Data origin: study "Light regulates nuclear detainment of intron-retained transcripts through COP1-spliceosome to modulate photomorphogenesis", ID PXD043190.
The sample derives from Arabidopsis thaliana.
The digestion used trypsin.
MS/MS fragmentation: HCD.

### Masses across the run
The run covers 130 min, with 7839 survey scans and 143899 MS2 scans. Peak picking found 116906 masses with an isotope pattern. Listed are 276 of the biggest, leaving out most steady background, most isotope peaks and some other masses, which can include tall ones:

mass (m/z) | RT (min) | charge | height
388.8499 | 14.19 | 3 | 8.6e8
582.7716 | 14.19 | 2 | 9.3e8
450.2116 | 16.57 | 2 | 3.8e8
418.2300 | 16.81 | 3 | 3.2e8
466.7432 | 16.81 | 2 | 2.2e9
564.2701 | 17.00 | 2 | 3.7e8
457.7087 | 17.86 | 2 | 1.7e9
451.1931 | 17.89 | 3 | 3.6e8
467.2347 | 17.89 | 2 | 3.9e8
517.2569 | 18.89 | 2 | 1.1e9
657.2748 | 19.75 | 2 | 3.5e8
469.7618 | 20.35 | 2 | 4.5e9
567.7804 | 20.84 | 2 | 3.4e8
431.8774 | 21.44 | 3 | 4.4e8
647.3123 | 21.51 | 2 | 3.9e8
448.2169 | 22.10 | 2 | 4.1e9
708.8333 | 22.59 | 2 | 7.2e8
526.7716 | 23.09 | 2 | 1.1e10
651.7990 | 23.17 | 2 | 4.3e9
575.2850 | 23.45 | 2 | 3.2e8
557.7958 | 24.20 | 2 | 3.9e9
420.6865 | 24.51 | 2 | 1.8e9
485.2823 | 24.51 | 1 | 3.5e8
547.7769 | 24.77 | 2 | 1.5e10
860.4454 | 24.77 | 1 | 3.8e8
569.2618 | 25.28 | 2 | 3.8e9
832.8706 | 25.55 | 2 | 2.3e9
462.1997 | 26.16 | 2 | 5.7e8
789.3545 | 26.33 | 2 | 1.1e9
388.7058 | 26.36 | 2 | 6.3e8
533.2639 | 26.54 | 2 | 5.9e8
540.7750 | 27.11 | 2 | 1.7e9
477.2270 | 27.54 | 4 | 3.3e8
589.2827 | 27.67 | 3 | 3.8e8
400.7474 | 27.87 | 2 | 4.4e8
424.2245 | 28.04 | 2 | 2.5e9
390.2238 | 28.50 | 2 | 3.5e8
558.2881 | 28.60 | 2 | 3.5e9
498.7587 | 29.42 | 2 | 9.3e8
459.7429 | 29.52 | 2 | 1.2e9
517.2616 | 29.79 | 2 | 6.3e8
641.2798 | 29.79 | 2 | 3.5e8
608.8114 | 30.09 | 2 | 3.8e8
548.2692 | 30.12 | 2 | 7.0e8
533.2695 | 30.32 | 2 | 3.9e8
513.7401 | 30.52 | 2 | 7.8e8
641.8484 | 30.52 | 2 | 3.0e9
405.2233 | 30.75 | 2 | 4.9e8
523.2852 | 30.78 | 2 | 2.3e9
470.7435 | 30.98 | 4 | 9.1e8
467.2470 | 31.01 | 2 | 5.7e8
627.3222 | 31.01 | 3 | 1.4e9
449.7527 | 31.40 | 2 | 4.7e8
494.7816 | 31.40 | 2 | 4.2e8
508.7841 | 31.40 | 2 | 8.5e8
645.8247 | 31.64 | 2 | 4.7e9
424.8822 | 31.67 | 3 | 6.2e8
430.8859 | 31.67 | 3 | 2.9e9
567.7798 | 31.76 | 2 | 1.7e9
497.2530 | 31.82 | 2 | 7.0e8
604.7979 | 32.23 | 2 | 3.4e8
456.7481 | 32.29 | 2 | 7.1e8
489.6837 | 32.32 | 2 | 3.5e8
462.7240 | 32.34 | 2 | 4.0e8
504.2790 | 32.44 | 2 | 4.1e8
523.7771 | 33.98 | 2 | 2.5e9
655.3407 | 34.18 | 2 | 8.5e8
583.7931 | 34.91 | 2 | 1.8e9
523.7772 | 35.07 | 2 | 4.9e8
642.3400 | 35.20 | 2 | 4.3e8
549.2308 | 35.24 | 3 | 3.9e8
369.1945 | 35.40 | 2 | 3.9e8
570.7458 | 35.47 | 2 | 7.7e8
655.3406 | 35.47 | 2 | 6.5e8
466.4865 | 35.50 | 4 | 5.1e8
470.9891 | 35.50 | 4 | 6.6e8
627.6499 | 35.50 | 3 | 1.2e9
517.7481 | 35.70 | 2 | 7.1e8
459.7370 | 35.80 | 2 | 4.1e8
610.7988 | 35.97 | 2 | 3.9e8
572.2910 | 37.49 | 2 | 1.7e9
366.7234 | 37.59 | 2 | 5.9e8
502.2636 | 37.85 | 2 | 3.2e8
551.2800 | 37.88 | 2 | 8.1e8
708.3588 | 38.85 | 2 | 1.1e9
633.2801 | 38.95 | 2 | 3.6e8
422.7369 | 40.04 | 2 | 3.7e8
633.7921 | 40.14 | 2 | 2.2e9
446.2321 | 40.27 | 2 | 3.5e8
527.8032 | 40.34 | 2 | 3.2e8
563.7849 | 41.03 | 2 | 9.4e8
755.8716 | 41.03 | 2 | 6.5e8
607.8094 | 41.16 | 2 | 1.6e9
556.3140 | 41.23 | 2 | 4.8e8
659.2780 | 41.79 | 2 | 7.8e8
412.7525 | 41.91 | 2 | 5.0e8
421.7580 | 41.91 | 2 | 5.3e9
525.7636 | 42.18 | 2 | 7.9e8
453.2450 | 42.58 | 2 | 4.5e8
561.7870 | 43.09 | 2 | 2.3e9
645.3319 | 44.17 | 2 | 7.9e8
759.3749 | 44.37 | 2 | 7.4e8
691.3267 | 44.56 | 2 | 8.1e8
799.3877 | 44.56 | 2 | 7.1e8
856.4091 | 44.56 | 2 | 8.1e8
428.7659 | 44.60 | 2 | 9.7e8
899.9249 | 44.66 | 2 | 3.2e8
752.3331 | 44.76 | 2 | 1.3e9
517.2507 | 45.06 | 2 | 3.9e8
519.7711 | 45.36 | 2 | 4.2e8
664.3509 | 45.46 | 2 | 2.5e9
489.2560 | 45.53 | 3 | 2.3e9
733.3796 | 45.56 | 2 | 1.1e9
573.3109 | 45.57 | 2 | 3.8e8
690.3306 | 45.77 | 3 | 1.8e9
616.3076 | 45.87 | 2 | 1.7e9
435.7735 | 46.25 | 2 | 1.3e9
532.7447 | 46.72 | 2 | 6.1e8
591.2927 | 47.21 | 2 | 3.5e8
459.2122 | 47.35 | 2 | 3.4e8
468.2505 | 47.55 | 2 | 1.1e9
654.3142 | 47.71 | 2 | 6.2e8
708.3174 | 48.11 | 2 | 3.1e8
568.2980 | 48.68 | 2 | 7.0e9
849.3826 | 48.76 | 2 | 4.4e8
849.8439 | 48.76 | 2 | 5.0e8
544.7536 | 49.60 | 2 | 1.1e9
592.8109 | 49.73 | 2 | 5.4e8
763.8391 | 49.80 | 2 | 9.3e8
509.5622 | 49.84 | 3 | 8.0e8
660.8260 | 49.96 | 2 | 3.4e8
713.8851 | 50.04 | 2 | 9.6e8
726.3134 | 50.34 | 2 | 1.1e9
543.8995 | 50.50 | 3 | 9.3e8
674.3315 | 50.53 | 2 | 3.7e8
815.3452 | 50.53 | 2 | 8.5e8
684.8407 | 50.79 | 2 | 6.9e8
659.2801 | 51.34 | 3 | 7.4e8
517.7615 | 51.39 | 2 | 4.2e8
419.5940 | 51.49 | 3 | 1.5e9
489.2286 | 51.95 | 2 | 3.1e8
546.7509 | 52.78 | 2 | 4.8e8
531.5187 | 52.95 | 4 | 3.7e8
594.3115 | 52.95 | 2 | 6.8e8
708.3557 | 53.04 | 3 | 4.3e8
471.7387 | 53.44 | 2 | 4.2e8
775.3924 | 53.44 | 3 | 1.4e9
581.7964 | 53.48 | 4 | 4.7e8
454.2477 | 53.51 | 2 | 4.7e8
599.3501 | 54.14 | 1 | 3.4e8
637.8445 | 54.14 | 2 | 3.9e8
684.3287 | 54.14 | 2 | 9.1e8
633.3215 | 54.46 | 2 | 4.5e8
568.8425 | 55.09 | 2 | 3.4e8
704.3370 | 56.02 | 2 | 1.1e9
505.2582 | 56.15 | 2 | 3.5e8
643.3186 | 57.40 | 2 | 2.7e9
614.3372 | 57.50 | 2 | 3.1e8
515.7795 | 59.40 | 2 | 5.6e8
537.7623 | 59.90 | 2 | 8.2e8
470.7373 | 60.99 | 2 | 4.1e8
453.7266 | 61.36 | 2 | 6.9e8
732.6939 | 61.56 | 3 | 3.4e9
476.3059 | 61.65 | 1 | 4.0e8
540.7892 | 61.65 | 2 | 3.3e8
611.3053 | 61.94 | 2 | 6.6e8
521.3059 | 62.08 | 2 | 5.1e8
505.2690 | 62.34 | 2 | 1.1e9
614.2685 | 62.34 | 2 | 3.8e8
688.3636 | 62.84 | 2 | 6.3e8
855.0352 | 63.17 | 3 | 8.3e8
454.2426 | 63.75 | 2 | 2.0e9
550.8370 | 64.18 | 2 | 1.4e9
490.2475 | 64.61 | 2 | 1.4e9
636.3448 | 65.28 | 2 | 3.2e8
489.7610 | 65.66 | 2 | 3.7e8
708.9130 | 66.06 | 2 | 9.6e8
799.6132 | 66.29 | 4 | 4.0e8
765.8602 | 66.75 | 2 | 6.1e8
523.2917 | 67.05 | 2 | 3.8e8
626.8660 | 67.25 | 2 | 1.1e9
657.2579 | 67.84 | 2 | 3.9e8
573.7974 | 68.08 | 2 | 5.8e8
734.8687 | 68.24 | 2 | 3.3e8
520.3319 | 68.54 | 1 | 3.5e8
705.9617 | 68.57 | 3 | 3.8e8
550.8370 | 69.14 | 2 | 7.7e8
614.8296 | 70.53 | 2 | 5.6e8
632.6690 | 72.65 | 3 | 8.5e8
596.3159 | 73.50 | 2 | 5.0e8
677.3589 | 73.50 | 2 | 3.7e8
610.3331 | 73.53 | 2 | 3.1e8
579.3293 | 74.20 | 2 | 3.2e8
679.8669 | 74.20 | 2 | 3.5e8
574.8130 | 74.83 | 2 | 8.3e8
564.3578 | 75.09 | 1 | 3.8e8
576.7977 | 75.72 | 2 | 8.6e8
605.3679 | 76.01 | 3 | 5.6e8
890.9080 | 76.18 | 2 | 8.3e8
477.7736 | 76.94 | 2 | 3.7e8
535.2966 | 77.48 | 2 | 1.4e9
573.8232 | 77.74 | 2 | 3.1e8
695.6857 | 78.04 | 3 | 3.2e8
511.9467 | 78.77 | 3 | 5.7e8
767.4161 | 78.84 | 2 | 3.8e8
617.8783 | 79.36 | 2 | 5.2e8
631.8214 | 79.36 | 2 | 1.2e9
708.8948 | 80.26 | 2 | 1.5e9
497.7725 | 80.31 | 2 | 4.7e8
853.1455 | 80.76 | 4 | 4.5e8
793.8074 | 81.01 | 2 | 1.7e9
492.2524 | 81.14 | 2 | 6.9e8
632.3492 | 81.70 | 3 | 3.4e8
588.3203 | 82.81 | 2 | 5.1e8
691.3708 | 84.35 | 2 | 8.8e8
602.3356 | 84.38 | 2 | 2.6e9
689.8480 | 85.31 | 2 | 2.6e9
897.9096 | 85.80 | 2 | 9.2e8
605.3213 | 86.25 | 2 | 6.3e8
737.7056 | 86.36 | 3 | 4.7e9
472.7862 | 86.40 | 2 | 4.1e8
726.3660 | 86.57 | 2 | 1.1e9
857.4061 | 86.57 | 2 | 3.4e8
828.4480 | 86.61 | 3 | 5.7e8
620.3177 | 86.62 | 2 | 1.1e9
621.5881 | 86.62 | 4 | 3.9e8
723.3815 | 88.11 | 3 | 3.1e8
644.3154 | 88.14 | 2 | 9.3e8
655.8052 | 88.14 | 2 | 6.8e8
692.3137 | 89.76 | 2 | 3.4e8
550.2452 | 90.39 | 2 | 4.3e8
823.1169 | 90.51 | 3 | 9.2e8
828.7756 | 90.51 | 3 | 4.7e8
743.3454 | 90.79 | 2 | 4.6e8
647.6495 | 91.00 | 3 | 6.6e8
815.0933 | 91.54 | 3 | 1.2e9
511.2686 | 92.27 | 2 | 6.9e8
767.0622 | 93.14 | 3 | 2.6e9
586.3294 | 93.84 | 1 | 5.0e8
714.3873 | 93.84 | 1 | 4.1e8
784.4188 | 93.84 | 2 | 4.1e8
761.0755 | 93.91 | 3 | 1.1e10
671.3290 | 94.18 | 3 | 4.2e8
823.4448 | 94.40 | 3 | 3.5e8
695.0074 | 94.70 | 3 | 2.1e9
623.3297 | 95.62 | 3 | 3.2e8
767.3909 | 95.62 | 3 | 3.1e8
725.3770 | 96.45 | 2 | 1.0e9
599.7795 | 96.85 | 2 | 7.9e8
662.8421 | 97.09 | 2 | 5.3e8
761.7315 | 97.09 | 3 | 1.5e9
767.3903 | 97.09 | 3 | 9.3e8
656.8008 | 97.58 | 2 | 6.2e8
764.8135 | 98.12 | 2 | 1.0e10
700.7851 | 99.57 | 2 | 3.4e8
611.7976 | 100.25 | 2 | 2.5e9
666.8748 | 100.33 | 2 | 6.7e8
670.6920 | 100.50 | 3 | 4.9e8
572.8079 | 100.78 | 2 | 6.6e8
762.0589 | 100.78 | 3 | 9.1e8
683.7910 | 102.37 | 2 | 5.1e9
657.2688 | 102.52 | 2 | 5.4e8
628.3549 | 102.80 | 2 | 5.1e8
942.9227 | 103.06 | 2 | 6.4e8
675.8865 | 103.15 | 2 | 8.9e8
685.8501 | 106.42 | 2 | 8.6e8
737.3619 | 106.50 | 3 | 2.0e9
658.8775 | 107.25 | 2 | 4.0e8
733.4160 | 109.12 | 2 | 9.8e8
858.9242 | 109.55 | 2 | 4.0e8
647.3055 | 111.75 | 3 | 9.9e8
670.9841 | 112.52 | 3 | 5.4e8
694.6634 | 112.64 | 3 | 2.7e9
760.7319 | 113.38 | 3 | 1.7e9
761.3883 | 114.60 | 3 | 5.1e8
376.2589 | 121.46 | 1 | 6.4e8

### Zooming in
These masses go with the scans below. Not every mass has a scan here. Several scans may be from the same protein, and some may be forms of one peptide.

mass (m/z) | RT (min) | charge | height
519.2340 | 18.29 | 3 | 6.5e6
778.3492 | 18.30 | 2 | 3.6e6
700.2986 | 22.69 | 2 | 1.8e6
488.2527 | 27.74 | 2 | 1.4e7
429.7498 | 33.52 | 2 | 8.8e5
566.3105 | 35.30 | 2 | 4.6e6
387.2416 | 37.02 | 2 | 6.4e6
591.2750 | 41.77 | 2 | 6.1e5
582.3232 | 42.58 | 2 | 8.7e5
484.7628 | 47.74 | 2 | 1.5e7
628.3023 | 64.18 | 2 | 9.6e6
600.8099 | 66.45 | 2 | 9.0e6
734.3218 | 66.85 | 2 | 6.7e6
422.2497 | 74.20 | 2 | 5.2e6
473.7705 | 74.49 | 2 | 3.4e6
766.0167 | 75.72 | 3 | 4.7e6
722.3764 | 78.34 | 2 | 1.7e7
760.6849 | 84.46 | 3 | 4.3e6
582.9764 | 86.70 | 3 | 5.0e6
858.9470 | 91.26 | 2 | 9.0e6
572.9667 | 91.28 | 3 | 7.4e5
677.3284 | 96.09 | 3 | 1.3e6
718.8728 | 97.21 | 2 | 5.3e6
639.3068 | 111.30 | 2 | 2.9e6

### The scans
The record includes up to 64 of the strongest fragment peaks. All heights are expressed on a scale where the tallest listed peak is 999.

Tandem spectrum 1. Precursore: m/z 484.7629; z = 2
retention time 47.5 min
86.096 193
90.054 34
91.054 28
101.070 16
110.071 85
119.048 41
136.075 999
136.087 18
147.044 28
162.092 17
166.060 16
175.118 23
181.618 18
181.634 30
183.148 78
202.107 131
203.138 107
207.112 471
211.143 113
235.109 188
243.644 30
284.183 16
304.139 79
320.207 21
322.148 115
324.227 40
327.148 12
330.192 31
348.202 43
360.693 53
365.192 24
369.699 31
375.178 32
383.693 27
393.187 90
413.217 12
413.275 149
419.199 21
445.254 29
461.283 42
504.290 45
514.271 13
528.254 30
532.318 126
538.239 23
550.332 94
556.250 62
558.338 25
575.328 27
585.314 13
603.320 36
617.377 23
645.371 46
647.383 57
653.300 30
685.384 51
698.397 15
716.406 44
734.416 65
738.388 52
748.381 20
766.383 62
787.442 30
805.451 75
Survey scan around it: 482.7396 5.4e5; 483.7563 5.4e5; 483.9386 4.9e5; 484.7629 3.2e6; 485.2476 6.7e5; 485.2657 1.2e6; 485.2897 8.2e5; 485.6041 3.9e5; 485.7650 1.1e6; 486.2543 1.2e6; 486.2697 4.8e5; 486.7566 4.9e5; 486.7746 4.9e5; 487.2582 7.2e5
Labelled peaks:
y1 90.054
y2 203.138
y4 413.275
y5 550.332
y6 647.383
y7 734.416
y8 805.451
b2 235.109
b5 556.250
b6 653.300
b7 766.383
b7++ 383.693
y7-H2O 716.406
y8-H2O 787.442
b5-H2O 538.239
b7-H2O 748.381
a2 207.112
a5 528.254
a7 738.388
PI-CO internal 183.148
PI internal 211.143
SPH-H2O internal 304.139
SPH internal 322.148
PIL internal 324.227
HPI internal 348.202
ASPH internal 393.187
SPHP internal 419.199
PHPI internal 445.254
HPIL internal 461.283
PHPIL internal 558.338
imm L/I 86.096
imm H 110.071
imm Y 136.075
Likeliest peptide: YASPHPILA 99%
From: Probable mitochondrial-processing peptidase subunit beta, mitochondrial (MPPbeta, Q42290)

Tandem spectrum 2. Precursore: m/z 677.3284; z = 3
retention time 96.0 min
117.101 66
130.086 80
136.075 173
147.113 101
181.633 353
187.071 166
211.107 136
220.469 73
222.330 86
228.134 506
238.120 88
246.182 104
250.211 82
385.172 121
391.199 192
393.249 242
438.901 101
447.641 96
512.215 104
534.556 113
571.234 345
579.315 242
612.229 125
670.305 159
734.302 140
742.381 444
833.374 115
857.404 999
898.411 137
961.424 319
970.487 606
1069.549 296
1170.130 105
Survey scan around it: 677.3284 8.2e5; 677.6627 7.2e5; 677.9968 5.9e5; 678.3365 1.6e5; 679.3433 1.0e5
Labelled peaks:
y1 147.113
y2 246.182
y3 393.249
y5 579.315
y6 742.381
y7 857.404
y8 970.487
y9 1069.549
b2 228.134
b3 391.199
b9 961.424
y1-NH3 130.086
b2-NH3 211.107
EG internal 187.071
PGTE internal 385.172
PGTEGE internal 571.234
imm Y 136.075
Likeliest peptide: VQYPGTEGEVLDYGEFVK 99%
From: Glycine dehydrogenase (decarboxylating) 2, mitochondrial (GLDP2, O80988)

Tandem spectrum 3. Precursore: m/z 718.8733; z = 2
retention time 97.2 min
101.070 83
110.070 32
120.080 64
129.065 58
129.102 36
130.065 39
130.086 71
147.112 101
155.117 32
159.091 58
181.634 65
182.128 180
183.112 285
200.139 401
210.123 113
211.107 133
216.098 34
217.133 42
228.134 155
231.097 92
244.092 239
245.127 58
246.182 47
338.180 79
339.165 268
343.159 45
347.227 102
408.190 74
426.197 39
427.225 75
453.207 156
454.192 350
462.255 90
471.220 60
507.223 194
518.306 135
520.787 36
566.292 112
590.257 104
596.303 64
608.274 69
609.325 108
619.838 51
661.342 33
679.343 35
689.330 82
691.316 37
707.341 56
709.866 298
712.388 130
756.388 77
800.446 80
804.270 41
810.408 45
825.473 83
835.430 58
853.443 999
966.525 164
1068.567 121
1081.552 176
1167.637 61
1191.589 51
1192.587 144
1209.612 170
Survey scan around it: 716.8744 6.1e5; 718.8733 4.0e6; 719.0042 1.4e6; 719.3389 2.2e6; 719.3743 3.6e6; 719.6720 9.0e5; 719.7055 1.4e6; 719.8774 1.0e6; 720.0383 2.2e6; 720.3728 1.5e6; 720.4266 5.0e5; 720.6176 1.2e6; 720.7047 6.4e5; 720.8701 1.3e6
Labelled peaks:
y1 147.112
y2 246.182
y3 347.227
y4 462.255
y5 609.325
y6 756.388
y7 853.443
y7++ 427.225
y8 966.525
y9 1081.552
y10 1209.612
b2 228.134
b4 471.220
y1-H2O 129.102
y1-NH3 130.086
y7-H2O 835.430
y10-NH3 1192.587
y10-H2O++ 596.303
b2-H2O 210.123
b2-NH3 211.107
b3-H2O 338.180
b3-NH3 339.165
b4-H2O 453.207
b4-NH3 454.192
b5-H2O 566.292
b7-H2O 810.408
a1 101.070
a2 200.139
precursor-H2O++ 709.866
QD-CO internal 216.098
PF-CO internal 217.133
QD internal 244.092
PF internal 245.127
VQD internal 343.159
PFFD internal 507.223
PFFDT internal 608.274
PFFDTV internal 707.341
imm F 120.080
Likeliest peptide: QVQDLPFFDTVK 99%
From: Glycine dehydrogenase (decarboxylating) 2, mitochondrial (GLDP2, O80988)

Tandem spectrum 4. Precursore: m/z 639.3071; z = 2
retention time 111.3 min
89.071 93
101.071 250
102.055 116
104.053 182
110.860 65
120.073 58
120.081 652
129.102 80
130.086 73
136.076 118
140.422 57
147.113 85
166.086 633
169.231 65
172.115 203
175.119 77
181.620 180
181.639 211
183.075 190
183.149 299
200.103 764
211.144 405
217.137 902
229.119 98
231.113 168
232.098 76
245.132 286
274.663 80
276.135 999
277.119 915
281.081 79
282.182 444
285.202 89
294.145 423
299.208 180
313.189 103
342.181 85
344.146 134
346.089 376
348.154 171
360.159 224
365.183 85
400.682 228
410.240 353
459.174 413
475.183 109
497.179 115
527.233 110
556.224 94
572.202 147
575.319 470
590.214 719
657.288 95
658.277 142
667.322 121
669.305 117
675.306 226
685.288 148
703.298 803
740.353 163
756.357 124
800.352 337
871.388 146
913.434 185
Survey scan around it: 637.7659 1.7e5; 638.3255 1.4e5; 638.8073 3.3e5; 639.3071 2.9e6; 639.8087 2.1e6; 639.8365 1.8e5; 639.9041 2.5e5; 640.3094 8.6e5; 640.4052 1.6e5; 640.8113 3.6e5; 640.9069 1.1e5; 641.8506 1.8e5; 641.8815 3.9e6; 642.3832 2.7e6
Labelled peaks:
y1 166.086
y2 294.145
y3 365.183
y5 575.319
b2 245.132
b3 360.159
b4 475.183
b5 590.214
b6 703.298
b7 800.352
b8 913.434
y2-H2O 276.135
y2-NH3 277.119
y3-NH3 348.154
b5-H2O 572.202
b6-H2O 685.288
a2 217.137
a6 675.306
LP-CO internal 183.149
AQ internal 200.103
LP internal 211.144
ID internal 229.119
PLA internal 282.182
LAQ internal 313.189
IDD internal 344.146
DDD internal 346.089
PLAQ internal 410.240
IDDD internal 459.174
imm Q 101.071
imm M 104.053
imm F 120.081
Likeliest peptide: MIDDDLPLAQF 99%
From: Probable mitochondrial-processing peptidase subunit beta, mitochondrial (MPPbeta, Q42290)

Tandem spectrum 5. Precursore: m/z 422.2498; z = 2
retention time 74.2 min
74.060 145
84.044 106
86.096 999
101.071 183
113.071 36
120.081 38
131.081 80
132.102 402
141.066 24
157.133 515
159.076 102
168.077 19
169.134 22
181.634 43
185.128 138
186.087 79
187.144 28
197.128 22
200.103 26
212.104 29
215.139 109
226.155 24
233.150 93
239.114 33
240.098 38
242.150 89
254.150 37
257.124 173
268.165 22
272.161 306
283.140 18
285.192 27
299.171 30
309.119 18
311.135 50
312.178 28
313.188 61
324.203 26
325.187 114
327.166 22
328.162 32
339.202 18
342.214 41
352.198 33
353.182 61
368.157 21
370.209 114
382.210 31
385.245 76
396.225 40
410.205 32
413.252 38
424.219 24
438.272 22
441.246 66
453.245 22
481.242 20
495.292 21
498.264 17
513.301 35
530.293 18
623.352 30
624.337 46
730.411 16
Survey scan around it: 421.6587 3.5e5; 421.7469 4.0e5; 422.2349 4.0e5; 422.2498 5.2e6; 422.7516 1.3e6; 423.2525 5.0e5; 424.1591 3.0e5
Labelled peaks: no ion series assigned
Likeliest peptide: no peptide assigned

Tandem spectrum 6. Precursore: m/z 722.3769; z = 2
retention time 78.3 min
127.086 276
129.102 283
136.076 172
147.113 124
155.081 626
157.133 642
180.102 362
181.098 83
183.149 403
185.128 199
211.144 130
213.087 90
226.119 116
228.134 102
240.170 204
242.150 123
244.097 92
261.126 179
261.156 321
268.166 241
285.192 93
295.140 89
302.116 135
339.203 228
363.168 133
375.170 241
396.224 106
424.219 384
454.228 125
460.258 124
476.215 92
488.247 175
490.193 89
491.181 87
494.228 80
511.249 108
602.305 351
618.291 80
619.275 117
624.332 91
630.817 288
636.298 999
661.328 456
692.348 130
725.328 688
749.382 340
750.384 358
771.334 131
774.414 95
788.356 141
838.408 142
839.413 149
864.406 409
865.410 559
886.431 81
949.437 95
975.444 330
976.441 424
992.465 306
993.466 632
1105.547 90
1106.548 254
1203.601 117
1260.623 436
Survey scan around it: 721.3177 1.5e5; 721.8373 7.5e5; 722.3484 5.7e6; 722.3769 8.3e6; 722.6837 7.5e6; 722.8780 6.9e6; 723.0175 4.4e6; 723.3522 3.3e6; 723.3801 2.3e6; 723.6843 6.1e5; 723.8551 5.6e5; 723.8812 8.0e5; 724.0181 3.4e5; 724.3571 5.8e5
Labelled peaks:
y1 147.113
y2 261.156
y3 424.219
y5 636.298
y6 749.382
y7 864.406
y8 992.465
y9 1105.547
b2 185.128
b3 242.150
b4 339.203
y1-H2O 129.102
y5-H2O 618.291
y5-NH3 619.275
y8-NH3 975.444
a2 157.133
IGP internal 268.166
GPIQ internal 396.224
PIQD internal 454.228
PDYN internal 490.193
imm Y 136.076
Likeliest peptide: AIGPIQDLPDYNK 99%
From: Probable mitochondrial-processing peptidase subunit beta, mitochondrial (MPPbeta, Q42290)

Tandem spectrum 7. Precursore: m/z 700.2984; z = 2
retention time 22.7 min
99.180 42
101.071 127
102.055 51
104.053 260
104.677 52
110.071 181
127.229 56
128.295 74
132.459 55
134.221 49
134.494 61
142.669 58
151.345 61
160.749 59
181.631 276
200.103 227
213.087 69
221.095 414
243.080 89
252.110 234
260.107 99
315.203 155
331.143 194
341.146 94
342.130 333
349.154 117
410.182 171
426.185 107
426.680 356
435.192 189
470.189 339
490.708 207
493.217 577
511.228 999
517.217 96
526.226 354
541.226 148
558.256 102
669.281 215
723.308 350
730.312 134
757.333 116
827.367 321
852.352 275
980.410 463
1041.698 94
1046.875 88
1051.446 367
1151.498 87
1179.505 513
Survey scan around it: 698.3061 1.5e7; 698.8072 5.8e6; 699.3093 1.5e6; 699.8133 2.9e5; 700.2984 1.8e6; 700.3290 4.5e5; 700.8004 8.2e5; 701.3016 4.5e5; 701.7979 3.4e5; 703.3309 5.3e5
Labelled peaks:
y2 221.095
y3 349.154
b2 252.110
b4 410.182
b5 511.228
b7 723.308
b8 852.352
b8++ 426.680
b9 980.410
b9++ 490.708
b10 1051.446
b10++ 526.226
b11 1179.505
y3-H2O 331.143
b5-H2O 493.217
b10-H2O++ 517.217
QA internal 200.103
PD internal 213.087
QM internal 260.107
PDE internal 342.130
PDEQ internal 470.189
PDEQA internal 541.226
PDEQAQ internal 669.281
imm Q 101.071
imm E 102.055
imm M 104.053
imm H 110.071
Likeliest peptide: HNSATPDEQAQMA 99%
From: Glycine dehydrogenase (decarboxylating) 2, mitochondrial (GLDP2, O80988)

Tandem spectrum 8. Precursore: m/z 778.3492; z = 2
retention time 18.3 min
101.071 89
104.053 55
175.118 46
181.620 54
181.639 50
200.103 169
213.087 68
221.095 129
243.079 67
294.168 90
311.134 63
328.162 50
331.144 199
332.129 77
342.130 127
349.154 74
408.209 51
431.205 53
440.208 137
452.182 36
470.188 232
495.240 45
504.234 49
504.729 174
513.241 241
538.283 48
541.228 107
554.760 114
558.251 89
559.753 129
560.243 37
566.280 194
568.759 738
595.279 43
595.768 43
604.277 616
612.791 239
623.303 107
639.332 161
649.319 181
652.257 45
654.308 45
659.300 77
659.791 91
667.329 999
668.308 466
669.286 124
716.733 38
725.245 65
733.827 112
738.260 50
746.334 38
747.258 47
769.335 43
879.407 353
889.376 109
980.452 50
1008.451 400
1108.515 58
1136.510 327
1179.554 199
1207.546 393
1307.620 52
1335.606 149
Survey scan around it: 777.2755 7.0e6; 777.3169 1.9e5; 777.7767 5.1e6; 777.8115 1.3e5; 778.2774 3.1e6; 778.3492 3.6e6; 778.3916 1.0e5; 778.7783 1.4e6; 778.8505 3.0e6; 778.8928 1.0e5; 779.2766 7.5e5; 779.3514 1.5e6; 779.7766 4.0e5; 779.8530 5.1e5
Compared with scan 7, this peptide measures about 156.10 Da heavier. The peaks in common include scan 7's y2 and y3. Moved by the same mass: that scan's b2 to 408.209 (b3 here), b4 to 566.280 (b5 here), b5 to 667.329 (b6 here), b7 to 879.407 (b8 here), b8 to 1008.451 (b9 here).
Labelled peaks:
y2 221.095
y3 349.154
y8 889.376
b2 294.168
b3 408.209
b4 495.240
b5 566.280
b6 667.329
b8 879.407
b8++ 440.208
b9 1008.451
b9++ 504.729
b10 1136.510
b10++ 568.759
b11 1207.546
b11++ 604.277
b12 1335.606
b12++ 668.308
b13++ 733.827
y3-H2O 331.144
y3-NH3 332.129
b6-H2O 649.319
b8-H2O++ 431.205
b10-H2O++ 559.753
b10-NH3++ 560.243
b11-NH3++ 595.768
b12-H2O++ 659.300
b12-NH3++ 659.791
a5 538.283
a6 639.332
a9 980.452
a10 1108.515
a11 1179.554
QA internal 200.103
PD internal 213.087
QAQ internal 328.162
PDE internal 342.130
PDEQ internal 470.188
PDEQA internal 541.228
PDEQAQ internal 669.286
imm Q 101.071
imm M 104.053
Likeliest peptide: RHNSATPDEQAQMA 99%
From: Glycine dehydrogenase (decarboxylating) 2, mitochondrial (GLDP2, O80988)

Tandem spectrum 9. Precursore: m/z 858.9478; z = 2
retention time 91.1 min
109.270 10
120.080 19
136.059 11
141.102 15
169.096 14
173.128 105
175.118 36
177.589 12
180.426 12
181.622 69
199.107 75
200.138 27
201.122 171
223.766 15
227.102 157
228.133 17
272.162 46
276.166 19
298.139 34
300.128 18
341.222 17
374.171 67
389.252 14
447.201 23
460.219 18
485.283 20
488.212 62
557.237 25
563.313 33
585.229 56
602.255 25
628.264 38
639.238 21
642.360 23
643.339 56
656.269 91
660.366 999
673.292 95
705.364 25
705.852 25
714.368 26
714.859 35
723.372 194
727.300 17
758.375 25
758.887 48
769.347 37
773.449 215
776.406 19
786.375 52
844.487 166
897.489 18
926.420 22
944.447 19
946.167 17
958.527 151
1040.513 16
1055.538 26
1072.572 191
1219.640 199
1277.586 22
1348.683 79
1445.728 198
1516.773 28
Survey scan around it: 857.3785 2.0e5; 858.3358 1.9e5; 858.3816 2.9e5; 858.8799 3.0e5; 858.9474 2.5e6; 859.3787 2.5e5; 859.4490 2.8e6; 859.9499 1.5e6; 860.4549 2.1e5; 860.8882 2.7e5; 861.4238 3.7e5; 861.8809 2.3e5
Labelled peaks:
y1 175.118
y2 276.166
y3 389.252
y5 563.313
y6 660.366
y7 773.449
y8 844.487
y9 958.527
y10 1072.572
y11 1219.640
y12 1348.683
y13 1445.728
y13++ 723.372
y14 1516.773
y14++ 758.887
b2 201.122
b3 272.162
b9 944.447
y6-H2O 642.360
y6-NH3 643.339
y10-NH3 1055.538
y13-H2O++ 714.368
y13-NH3++ 714.859
a2 173.128
AP-CO internal 141.102
AP internal 169.096
PE-CO internal 199.107
PE internal 227.102
APE internal 298.139
NNA internal 300.128
PEF internal 374.171
FNNA internal 447.201
PEFN internal 488.212
PEFNN internal 602.255
PEFNNA internal 673.292
imm F 120.080
Likeliest peptide: SLAPEFNNAIPSSLTR 99%
From: Glycine dehydrogenase (decarboxylating) 2, mitochondrial (GLDP2, O80988)

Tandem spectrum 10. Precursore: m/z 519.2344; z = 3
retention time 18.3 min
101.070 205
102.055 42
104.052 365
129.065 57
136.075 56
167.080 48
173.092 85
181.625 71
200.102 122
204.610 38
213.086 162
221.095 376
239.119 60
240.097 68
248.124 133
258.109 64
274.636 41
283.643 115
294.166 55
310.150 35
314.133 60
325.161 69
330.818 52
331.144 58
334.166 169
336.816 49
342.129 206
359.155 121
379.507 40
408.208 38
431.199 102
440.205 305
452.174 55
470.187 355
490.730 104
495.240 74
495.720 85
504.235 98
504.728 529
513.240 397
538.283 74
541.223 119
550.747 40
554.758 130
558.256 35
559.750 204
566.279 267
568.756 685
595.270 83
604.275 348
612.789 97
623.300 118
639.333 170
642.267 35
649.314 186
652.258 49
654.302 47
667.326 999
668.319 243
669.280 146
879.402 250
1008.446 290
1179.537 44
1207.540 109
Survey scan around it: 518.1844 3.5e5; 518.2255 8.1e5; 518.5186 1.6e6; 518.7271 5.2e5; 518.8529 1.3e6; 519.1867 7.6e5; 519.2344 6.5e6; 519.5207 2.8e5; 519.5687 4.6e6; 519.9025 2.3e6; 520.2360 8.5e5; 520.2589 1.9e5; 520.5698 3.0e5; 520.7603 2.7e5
Same neutral mass as scan 8, in a different charge state and at about the same time. The peaks in common include scan 8's b8, b8++, b9, b9++, b10++, b11, b11++ and y2.
Labelled peaks:
y2 221.095
b2 294.166
b3 408.208
b3++ 204.610
b4 495.240
b4++ 248.124
b5 566.279
b5++ 283.643
b6 667.326
b6++ 334.166
b8 879.402
b8++ 440.205
b9 1008.446
b9++ 504.728
b10++ 568.756
b11 1207.540
b11++ 604.275
y3-H2O 331.144
b4-H2O++ 239.119
b5-H2O++ 274.636
b6-H2O 649.314
b6-H2O++ 325.161
b8-H2O++ 431.199
b9-H2O++ 495.720
b10-H2O++ 559.750
b11-H2O++ 595.270
a5 538.283
a6 639.333
AT internal 173.092
QA internal 200.102
PD internal 213.086
EQ-H2O internal 240.097
EQ internal 258.109
TPD internal 314.133
PDE internal 342.129
PDEQ internal 470.187
PDEQA internal 541.223
PDEQAQ internal 669.280
imm Q 101.070
imm E 102.055
imm M 104.052
Likeliest peptide: RHNSATPDEQAQMA 99%
From: Glycine dehydrogenase (decarboxylating) 2, mitochondrial (GLDP2, O80988)

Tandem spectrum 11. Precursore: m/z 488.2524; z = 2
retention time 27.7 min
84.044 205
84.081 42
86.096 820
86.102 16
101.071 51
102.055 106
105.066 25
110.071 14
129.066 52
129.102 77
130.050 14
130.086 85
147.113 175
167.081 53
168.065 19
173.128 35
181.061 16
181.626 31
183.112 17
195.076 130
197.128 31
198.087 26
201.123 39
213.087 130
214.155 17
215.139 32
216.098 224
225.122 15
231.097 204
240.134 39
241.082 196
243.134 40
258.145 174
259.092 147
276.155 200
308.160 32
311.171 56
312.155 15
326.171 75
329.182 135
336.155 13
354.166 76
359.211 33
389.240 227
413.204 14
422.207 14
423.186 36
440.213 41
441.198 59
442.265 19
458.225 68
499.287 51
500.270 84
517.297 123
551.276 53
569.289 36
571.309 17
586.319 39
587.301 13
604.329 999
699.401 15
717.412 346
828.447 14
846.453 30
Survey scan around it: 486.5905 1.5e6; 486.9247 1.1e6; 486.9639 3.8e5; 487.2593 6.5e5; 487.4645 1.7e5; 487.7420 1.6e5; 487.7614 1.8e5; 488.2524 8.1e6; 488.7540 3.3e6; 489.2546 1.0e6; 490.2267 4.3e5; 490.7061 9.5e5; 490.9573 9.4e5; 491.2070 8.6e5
Labelled peaks:
y1 147.113
y2 276.155
y3 389.240
y4 517.297
y5 604.329
y6 717.412
y6++ 359.211
y7 846.453
b2 259.092
y1-H2O 129.102
y1-NH3 130.086
y2-H2O 258.145
y4-H2O 499.287
y4-NH3 500.270
y5-H2O 586.319
y5-NH3 587.301
y6-H2O 699.401
y7-H2O 828.447
b2-H2O 241.082
b3-H2O 354.166
b4-H2O 441.198
a1 102.055
a2 231.097
IS-CO internal 173.128
IS-H2O internal 183.112
SQ-H2O internal 198.087
IS internal 201.123
EI-CO internal 215.139
SQ internal 216.098
EI-H2O internal 225.122
EI internal 243.134
ISQ-H2O internal 311.171
ISQ internal 329.182
ISQI internal 442.265
EISQ internal 458.225
imm E-H2O 84.044
imm K-NH3 84.081
imm L/I 86.096
imm Q 101.071
Likeliest peptide: EEISQIEK 99%
From: Glycine dehydrogenase (decarboxylating) 2, mitochondrial (GLDP2, O80988)

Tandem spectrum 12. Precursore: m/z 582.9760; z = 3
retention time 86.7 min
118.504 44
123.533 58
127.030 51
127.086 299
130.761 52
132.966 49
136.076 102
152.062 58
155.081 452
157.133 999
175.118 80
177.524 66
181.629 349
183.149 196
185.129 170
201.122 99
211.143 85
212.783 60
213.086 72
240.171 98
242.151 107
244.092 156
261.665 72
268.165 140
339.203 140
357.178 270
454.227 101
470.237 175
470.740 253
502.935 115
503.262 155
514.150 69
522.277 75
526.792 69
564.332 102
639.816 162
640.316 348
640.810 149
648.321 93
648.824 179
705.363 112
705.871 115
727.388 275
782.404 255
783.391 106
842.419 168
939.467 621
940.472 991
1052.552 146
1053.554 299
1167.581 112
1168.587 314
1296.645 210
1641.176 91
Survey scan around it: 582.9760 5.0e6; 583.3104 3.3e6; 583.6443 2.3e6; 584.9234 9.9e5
Relative to scan 6, this peptide measures about 303.17 Da heavier. The peaks in common include scan 6's b2, b3 and b4. Shifted by that mass: scan 6's y2 to 564.332 (y4 here), y3 to 727.388 (y5 here), y5 to 939.467 (y7 here), y6 to 1052.552 (y8 here), y7 to 1167.581 (y9 here).
Labelled peaks:
y1 175.118
y4 564.332
y5 727.388
y6 842.419
y7 939.467
y7++ 470.237
y8 1052.552
y9 1167.581
y10++ 648.321
b2 185.129
b3 242.151
b4 339.203
y10-NH3++ 639.816
a2 157.133
IGP internal 268.165
IQD internal 357.178
PIQD internal 454.227
imm Y 136.076
Likeliest peptide: AIGPIQDLPDYNKFR 99%
From: Probable mitochondrial-processing peptidase subunit beta, mitochondrial (MPPbeta, Q42290)

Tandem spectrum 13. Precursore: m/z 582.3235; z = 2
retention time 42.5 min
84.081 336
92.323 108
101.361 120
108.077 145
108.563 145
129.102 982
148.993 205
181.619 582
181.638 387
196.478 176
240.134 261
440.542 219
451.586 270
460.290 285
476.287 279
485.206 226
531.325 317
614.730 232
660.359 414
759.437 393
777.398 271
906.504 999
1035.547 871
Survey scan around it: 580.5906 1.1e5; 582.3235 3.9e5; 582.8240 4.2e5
Labelled peaks:
y4 460.290
y5 531.325
y7 759.437
y8 906.504
y9 1035.547
b2-H2O 240.134
imm K-NH3 84.081
Likeliest peptide: KEFVEAVVSR 99%
From: Tropinone reductase homolog At5g06060 (At5g06060, Q9LHT0)

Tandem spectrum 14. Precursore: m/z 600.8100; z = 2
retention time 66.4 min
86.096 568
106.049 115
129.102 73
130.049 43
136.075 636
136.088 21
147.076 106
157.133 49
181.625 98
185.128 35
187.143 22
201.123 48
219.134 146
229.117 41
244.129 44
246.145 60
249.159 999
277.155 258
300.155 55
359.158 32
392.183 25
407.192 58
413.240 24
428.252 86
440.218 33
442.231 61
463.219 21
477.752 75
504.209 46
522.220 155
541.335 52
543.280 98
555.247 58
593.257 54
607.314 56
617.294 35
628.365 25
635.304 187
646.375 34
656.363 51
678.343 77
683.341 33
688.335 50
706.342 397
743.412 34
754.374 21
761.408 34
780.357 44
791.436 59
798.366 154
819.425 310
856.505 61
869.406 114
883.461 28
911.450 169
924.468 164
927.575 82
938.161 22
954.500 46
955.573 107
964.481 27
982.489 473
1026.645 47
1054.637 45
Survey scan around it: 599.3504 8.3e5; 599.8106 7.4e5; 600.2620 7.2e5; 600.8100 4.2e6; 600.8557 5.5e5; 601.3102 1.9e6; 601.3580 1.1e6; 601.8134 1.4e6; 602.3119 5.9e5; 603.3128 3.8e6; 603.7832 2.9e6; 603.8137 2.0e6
Labelled peaks:
y1 106.049
y2 219.134
y6 646.375
y7 761.408
y8 924.468
b2 277.155
b3 440.218
b4 555.247
b5 683.341
b6 798.366
b7 911.450
b8 982.489
y2-H2O 201.123
y6-H2O 628.365
b6-H2O 780.357
b8-H2O 964.481
a2 249.159
a7 883.461
a8 954.500
IA-CO internal 157.133
IA internal 185.128
DI internal 229.117
DK internal 244.129
DIA internal 300.155
DKD internal 359.158
IYD internal 392.183
YDK internal 407.192
DIAI internal 413.240
KDIA internal 428.252
YDKD internal 522.220
imm L/I 86.096
imm Y 136.075
Likeliest peptide: YIYDKDIAIS 99%
From: Probable mitochondrial-processing peptidase subunit beta, mitochondrial (MPPbeta, Q42290)

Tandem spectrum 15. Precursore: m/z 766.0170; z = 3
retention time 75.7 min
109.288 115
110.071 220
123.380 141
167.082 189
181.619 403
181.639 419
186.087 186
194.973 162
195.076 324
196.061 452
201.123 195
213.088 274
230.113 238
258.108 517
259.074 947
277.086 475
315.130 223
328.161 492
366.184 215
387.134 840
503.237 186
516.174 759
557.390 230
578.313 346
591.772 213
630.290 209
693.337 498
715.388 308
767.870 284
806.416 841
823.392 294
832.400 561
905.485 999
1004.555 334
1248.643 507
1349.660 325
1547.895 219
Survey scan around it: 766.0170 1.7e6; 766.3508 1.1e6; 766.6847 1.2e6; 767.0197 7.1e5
Labelled peaks:
y3 328.161
y5 578.313
y6 693.337
y7 806.416
y8 905.485
y9 1004.555
y12 1349.660
y14++ 767.870
y15++ 832.400
b2 277.086
y15-H2O++ 823.392
b2-CH4SO 213.088
b2-H2O 259.074
b3-H2O 387.134
b4-H2O 516.174
GQ internal 186.087
QT internal 230.113
QE internal 258.108
EGQ internal 315.130
DHLH internal 503.237
imm H 110.071
Likeliest peptide: EM[Oxidation]QEVEGQTDEVVLDHLHAT 99%
From: Probable mitochondrial-processing peptidase subunit beta, mitochondrial (MPPbeta, Q42290)

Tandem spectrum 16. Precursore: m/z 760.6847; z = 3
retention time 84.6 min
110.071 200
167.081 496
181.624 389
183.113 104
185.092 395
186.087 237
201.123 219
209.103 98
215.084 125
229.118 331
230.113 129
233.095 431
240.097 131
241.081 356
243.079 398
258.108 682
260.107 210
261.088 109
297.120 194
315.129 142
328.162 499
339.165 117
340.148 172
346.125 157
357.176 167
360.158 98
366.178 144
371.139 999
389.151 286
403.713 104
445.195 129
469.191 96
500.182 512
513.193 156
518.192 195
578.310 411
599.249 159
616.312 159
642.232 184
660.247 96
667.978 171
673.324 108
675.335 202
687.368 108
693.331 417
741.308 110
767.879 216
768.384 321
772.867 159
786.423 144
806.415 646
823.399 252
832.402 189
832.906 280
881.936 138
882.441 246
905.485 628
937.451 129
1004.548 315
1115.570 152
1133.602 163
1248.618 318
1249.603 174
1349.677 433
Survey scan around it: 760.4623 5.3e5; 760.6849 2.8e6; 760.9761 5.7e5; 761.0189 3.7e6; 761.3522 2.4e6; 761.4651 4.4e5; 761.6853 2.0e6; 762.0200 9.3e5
Relative to scan 15, this peptide measures about 16.00 Da lighter. The peaks in common include scan 15's y5, y6, y7, y8, y9, y12, y14++ and y15++. Shifted by that mass: that scan's b2 to 261.088.
Labelled peaks:
y3 328.162
y5 578.310
y6 693.331
y7 806.415
y7++ 403.713
y8 905.485
y9 1004.548
y10 1133.602
y11 1248.618
y12 1349.677
y12++ 675.335
y14++ 767.879
y15++ 832.402
y16++ 881.936
b2 261.088
b3 389.151
b4 518.192
y10-H2O 1115.570
y15-H2O++ 823.399
y17-H2O++ 937.451
b2-H2O 243.079
b3-H2O 371.139
b4-H2O 500.182
b5-H2O 599.249
a2 233.095
GQ internal 186.087
EV-CO internal 201.123
HA internal 209.103
EV internal 229.118
QT internal 230.113
QE-H2O internal 240.097
QE internal 258.108
MQ internal 260.107
EGQ-H2O internal 297.120
EGQ internal 315.129
QEV-H2O internal 339.165
TDE internal 346.125
QEV internal 357.176
LDH internal 366.178
TDEV internal 445.195
imm H 110.071
y14++ isotope 768.384
y15++ isotope 832.906
y16++ isotope 882.441
Likeliest peptide: EMQEVEGQTDEVVLDHLHAT 99%
From: Probable mitochondrial-processing peptidase subunit beta, mitochondrial (MPPbeta, Q42290)

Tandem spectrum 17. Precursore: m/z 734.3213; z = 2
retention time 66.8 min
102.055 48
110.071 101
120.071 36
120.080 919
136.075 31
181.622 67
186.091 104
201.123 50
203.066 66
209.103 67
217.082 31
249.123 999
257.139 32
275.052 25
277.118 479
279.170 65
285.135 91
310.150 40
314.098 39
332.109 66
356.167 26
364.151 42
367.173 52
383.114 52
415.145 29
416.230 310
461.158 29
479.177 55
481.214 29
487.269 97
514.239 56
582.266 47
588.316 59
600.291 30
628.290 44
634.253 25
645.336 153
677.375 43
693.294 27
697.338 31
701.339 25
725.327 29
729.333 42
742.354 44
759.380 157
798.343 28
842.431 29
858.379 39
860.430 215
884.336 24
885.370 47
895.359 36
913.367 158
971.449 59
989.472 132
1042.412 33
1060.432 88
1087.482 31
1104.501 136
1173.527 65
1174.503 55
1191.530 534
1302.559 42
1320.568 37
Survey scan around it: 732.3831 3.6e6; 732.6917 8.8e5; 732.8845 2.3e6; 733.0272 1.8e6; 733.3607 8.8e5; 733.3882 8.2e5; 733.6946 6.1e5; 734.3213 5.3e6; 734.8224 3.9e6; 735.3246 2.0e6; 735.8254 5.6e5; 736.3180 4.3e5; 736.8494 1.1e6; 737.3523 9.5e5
Labelled peaks:
y2 279.170
y3 416.230
y4 487.269
y5 588.316
y6 645.336
y7 759.380
y8 860.430
y9 989.472
y10 1104.501
y11 1191.530
y12 1320.568
b2 277.118
b3 364.151
b4 479.177
y7-NH3 742.354
y9-H2O 971.449
y10-NH3 1087.482
y11-H2O 1173.527
y11-NH3 1174.503
y12-H2O 1302.559
a2 249.123
precursor-H2O++ 725.327
SD internal 203.066
AH internal 209.103
ES internal 217.082
HF-CO internal 257.139
HF internal 285.135
TAH internal 310.150
ESD-H2O internal 314.098
ESD internal 332.109
GTAH internal 367.173
imm E 102.055
imm H 110.071
imm F 120.080
Likeliest peptide: FESDETNGTAHFL 99%
From: Probable mitochondrial-processing peptidase subunit beta, mitochondrial (MPPbeta, Q42290)

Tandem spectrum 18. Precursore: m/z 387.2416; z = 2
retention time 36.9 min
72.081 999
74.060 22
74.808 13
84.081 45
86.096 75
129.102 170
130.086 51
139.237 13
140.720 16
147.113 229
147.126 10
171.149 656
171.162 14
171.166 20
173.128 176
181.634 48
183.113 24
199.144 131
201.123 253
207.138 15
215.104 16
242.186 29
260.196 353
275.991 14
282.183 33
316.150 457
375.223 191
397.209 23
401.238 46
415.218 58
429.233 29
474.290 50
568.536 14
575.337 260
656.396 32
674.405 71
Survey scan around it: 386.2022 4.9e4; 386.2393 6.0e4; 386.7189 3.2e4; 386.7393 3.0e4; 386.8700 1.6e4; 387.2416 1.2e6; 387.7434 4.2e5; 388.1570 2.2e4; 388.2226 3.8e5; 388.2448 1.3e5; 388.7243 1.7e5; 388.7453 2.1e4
Labelled peaks:
y1 147.113
y2 260.196
y3 375.223
y4 474.290
y5 575.337
y6 674.405
b2 199.144
y1-H2O 129.102
y1-NH3 130.086
y2-H2O 242.186
y6-H2O 656.396
b3-H2O 282.183
a2 171.149
VT-CO internal 173.128
VT-H2O internal 183.113
VT internal 201.123
VD internal 215.104
TVD internal 316.150
VTVD internal 415.218
TVDI internal 429.233
imm V 72.081
imm T 74.060
imm K-NH3 84.081
imm L/I 86.096
Likeliest peptide: VVTVDIK 99%
From: Glycine dehydrogenase (decarboxylating) 2, mitochondrial (GLDP2, O80988)

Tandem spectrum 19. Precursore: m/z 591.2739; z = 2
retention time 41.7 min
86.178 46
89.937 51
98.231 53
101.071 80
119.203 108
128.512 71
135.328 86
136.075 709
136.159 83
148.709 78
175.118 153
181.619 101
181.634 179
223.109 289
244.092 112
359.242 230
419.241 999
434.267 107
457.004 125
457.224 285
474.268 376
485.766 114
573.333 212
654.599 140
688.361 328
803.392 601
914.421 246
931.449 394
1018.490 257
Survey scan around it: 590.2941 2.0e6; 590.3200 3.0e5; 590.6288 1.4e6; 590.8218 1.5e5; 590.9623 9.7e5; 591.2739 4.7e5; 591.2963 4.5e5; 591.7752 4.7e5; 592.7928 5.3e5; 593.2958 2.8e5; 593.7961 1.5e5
Labelled peaks:
y1 175.118
y3 359.242
y4 474.268
y5 573.333
y6 688.361
y7 803.392
y8 931.449
y9 1018.490
y8-NH3 914.421
y8-H2O++ 457.224
a2 223.109
QD internal 244.092
imm Q 101.071
imm Y 136.075
Likeliest peptide: YSQDDVDALR 99%
From: Zinc finger CCCH domain-containing protein 64 (At5g56900, Q84WU9)

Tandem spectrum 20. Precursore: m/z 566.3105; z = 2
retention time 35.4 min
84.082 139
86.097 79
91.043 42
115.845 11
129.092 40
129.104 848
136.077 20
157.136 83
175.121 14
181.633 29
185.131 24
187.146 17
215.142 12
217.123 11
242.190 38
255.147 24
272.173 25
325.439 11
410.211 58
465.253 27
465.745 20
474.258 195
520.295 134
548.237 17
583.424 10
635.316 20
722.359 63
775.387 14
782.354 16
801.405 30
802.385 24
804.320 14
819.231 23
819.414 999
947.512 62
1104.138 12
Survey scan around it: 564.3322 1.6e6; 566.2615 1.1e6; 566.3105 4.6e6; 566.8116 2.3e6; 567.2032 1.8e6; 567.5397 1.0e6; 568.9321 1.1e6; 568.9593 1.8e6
Labelled peaks:
y1 175.121
y2 272.173
y4 520.295
y5 635.316
y6 722.359
y7 819.414
y7++ 410.211
y8 947.512
y8++ 474.258
b2 185.131
y2-NH3 255.147
y7-H2O 801.405
y7-NH3 802.385
y8-H2O++ 465.253
y8-NH3++ 465.745
a2 157.136
LK internal 242.190
imm K-NH3 84.082
imm L/I 86.097
Likeliest peptide: ALKPSDTFPR 99%
From: Glycine dehydrogenase (decarboxylating) 2, mitochondrial (GLDP2, O80988)

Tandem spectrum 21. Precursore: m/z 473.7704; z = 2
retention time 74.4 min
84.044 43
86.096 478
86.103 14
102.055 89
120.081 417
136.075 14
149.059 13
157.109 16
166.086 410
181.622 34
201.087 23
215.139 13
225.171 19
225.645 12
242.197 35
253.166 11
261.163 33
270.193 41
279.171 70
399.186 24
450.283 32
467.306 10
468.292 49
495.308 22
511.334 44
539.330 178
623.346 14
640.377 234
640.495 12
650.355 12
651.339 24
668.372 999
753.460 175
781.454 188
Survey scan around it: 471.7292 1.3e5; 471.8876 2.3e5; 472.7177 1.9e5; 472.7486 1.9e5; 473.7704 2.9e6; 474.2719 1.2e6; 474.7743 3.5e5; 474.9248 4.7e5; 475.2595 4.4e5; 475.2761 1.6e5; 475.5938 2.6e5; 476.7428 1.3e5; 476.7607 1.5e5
Labelled peaks:
y1 166.086
y2 279.171
b2 270.193
b4 468.292
b5 539.330
b6 668.372
b7 781.454
b2-NH3 253.166
b4-H2O 450.283
b4-H2O++ 225.645
b5-H2O++ 261.163
b6-H2O 650.355
b6-NH3 651.339
a2 242.197
a5 511.334
a6 640.377
a7 753.460
AE internal 201.087
PTAE internal 399.186
imm E-H2O 84.044
imm L/I 86.096
imm E 102.055
imm F 120.081
Likeliest peptide: RIPTAELF 99%
From: Probable mitochondrial-processing peptidase subunit beta, mitochondrial (MPPbeta, Q42290)

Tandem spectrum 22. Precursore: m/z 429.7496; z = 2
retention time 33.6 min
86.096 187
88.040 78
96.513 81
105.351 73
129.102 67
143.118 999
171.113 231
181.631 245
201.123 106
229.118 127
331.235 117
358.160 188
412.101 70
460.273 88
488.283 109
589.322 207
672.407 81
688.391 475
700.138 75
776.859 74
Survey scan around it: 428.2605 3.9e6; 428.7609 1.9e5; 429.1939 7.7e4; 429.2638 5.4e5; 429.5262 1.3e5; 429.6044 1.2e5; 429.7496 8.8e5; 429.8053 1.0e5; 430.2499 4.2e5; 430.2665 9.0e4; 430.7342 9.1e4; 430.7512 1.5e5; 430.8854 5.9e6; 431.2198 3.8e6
Labelled peaks:
y3 331.235
y4 460.273
y5 589.322
y6 688.391
b2 171.113
y1-H2O 129.102
y2-NH3 201.123
a2 143.118
VE internal 229.118
VEE internal 358.160
imm L/I 86.096
Likeliest peptide: AVVEELAK 98%
From: Tropinone reductase homolog At5g06060 (At5g06060, Q9LHT0)

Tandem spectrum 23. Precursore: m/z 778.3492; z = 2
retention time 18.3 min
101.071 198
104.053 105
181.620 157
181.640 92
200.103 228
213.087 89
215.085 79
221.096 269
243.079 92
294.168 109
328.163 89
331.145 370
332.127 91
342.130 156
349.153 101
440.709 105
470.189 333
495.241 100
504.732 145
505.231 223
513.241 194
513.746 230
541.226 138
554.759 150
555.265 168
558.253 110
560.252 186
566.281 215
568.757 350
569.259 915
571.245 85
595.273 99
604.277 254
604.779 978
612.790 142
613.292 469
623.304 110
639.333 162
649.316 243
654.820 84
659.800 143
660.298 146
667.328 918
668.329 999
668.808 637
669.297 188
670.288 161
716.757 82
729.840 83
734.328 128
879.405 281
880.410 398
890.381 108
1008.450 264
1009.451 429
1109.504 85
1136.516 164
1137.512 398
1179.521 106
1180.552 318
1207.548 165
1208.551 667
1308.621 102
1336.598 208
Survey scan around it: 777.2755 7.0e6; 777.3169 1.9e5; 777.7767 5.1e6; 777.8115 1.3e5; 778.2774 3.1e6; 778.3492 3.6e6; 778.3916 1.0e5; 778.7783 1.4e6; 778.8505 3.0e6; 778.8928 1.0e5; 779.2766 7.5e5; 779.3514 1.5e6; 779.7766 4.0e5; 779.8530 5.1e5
Same precursor as scan 8 and at about the same time. Recurring here: that scan's b9, b9++, b10, b10++, b11, b11++, y2 and y3.
Labelled peaks:
y2 221.096
y3 349.153
b2 294.168
b4 495.241
b5 566.281
b6 667.328
b8 879.405
b9 1008.450
b9++ 504.732
b10 1136.516
b10++ 568.757
b11 1207.548
b11++ 604.277
y3-H2O 331.145
y3-NH3 332.127
b6-H2O 649.316
b11-H2O++ 595.273
b12-NH3++ 659.800
a6 639.333
QAQ internal 328.163
PDE internal 342.130
PDEQ internal 470.189
PDEQA internal 541.226
imm Q 101.071
imm M 104.053
b12-NH3++ isotope 660.298
Likeliest peptide: RHNSATPDEQAQMA 99%
From: Glycine dehydrogenase (decarboxylating) 2, mitochondrial (GLDP2, O80988)

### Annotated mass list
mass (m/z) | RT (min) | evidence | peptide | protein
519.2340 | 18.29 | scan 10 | RHNSATPDEQAQMA | GLDP2
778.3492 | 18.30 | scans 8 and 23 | RHNSATPDEQAQMA | GLDP2
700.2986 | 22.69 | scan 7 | HNSATPDEQAQMA | GLDP2
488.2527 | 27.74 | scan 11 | EEISQIEK | GLDP2
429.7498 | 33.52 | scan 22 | AVVEELAK | At5g06060
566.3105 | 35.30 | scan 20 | ALKPSDTFPR | GLDP2
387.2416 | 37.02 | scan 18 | VVTVDIK | GLDP2
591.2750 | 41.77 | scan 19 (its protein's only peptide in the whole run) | YSQDDVDALR | At5g56900 (rests on one peptide)
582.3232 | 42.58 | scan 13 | KEFVEAVVSR | At5g06060
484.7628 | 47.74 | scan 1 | YASPHPILA | MPPbeta
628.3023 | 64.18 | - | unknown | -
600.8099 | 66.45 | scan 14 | YIYDKDIAIS | MPPbeta
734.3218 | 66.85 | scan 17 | FESDETNGTAHFL | MPPbeta
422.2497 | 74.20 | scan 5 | unknown | -
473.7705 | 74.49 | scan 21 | RIPTAELF | MPPbeta
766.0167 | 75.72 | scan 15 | EM[Oxidation]QEVEGQTDEVVLDHLHAT | MPPbeta
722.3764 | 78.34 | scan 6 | AIGPIQDLPDYNK | MPPbeta
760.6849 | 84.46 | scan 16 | EMQEVEGQTDEVVLDHLHAT | MPPbeta
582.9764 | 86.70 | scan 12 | AIGPIQDLPDYNKFR | MPPbeta
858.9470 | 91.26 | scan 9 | SLAPEFNNAIPSSLTR | GLDP2
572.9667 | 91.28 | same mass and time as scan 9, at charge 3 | SLAPEFNNAIPSSLTR | GLDP2
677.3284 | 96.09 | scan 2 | VQYPGTEGEVLDYGEFVK | GLDP2
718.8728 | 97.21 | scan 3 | QVQDLPFFDTVK | GLDP2
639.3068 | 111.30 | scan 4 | MIDDDLPLAQF | MPPbeta

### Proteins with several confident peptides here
- Scans 1, 4, 6, 12, 14, 15, 16, 17 and 21: 8 peptides of Probable mitochondrial-processing peptidase subunit beta, mitochondrial (MPPbeta, Q42290). These scans cover residues 78-86, 131-143, 221-240, 328-338, 474-481 and 499-523 of its 531 residues.
- Scans 2, 3, 7, 8, 9, 10, 11, 18, 20 and 23: 8 peptides of Glycine dehydrogenase (decarboxylating) 2, mitochondrial (GLDP2, O80988). These scans cover residues 77-100, 270-276, 290-307, 455-466, 526-541 and 957-964 of its 1044 residues.
- Scans 13 and 22: 2 peptides of Tropinone reductase homolog At5g06060 (At5g06060, Q9LHT0). These scans cover residues 26-33 and 206-215 of its 264 residues.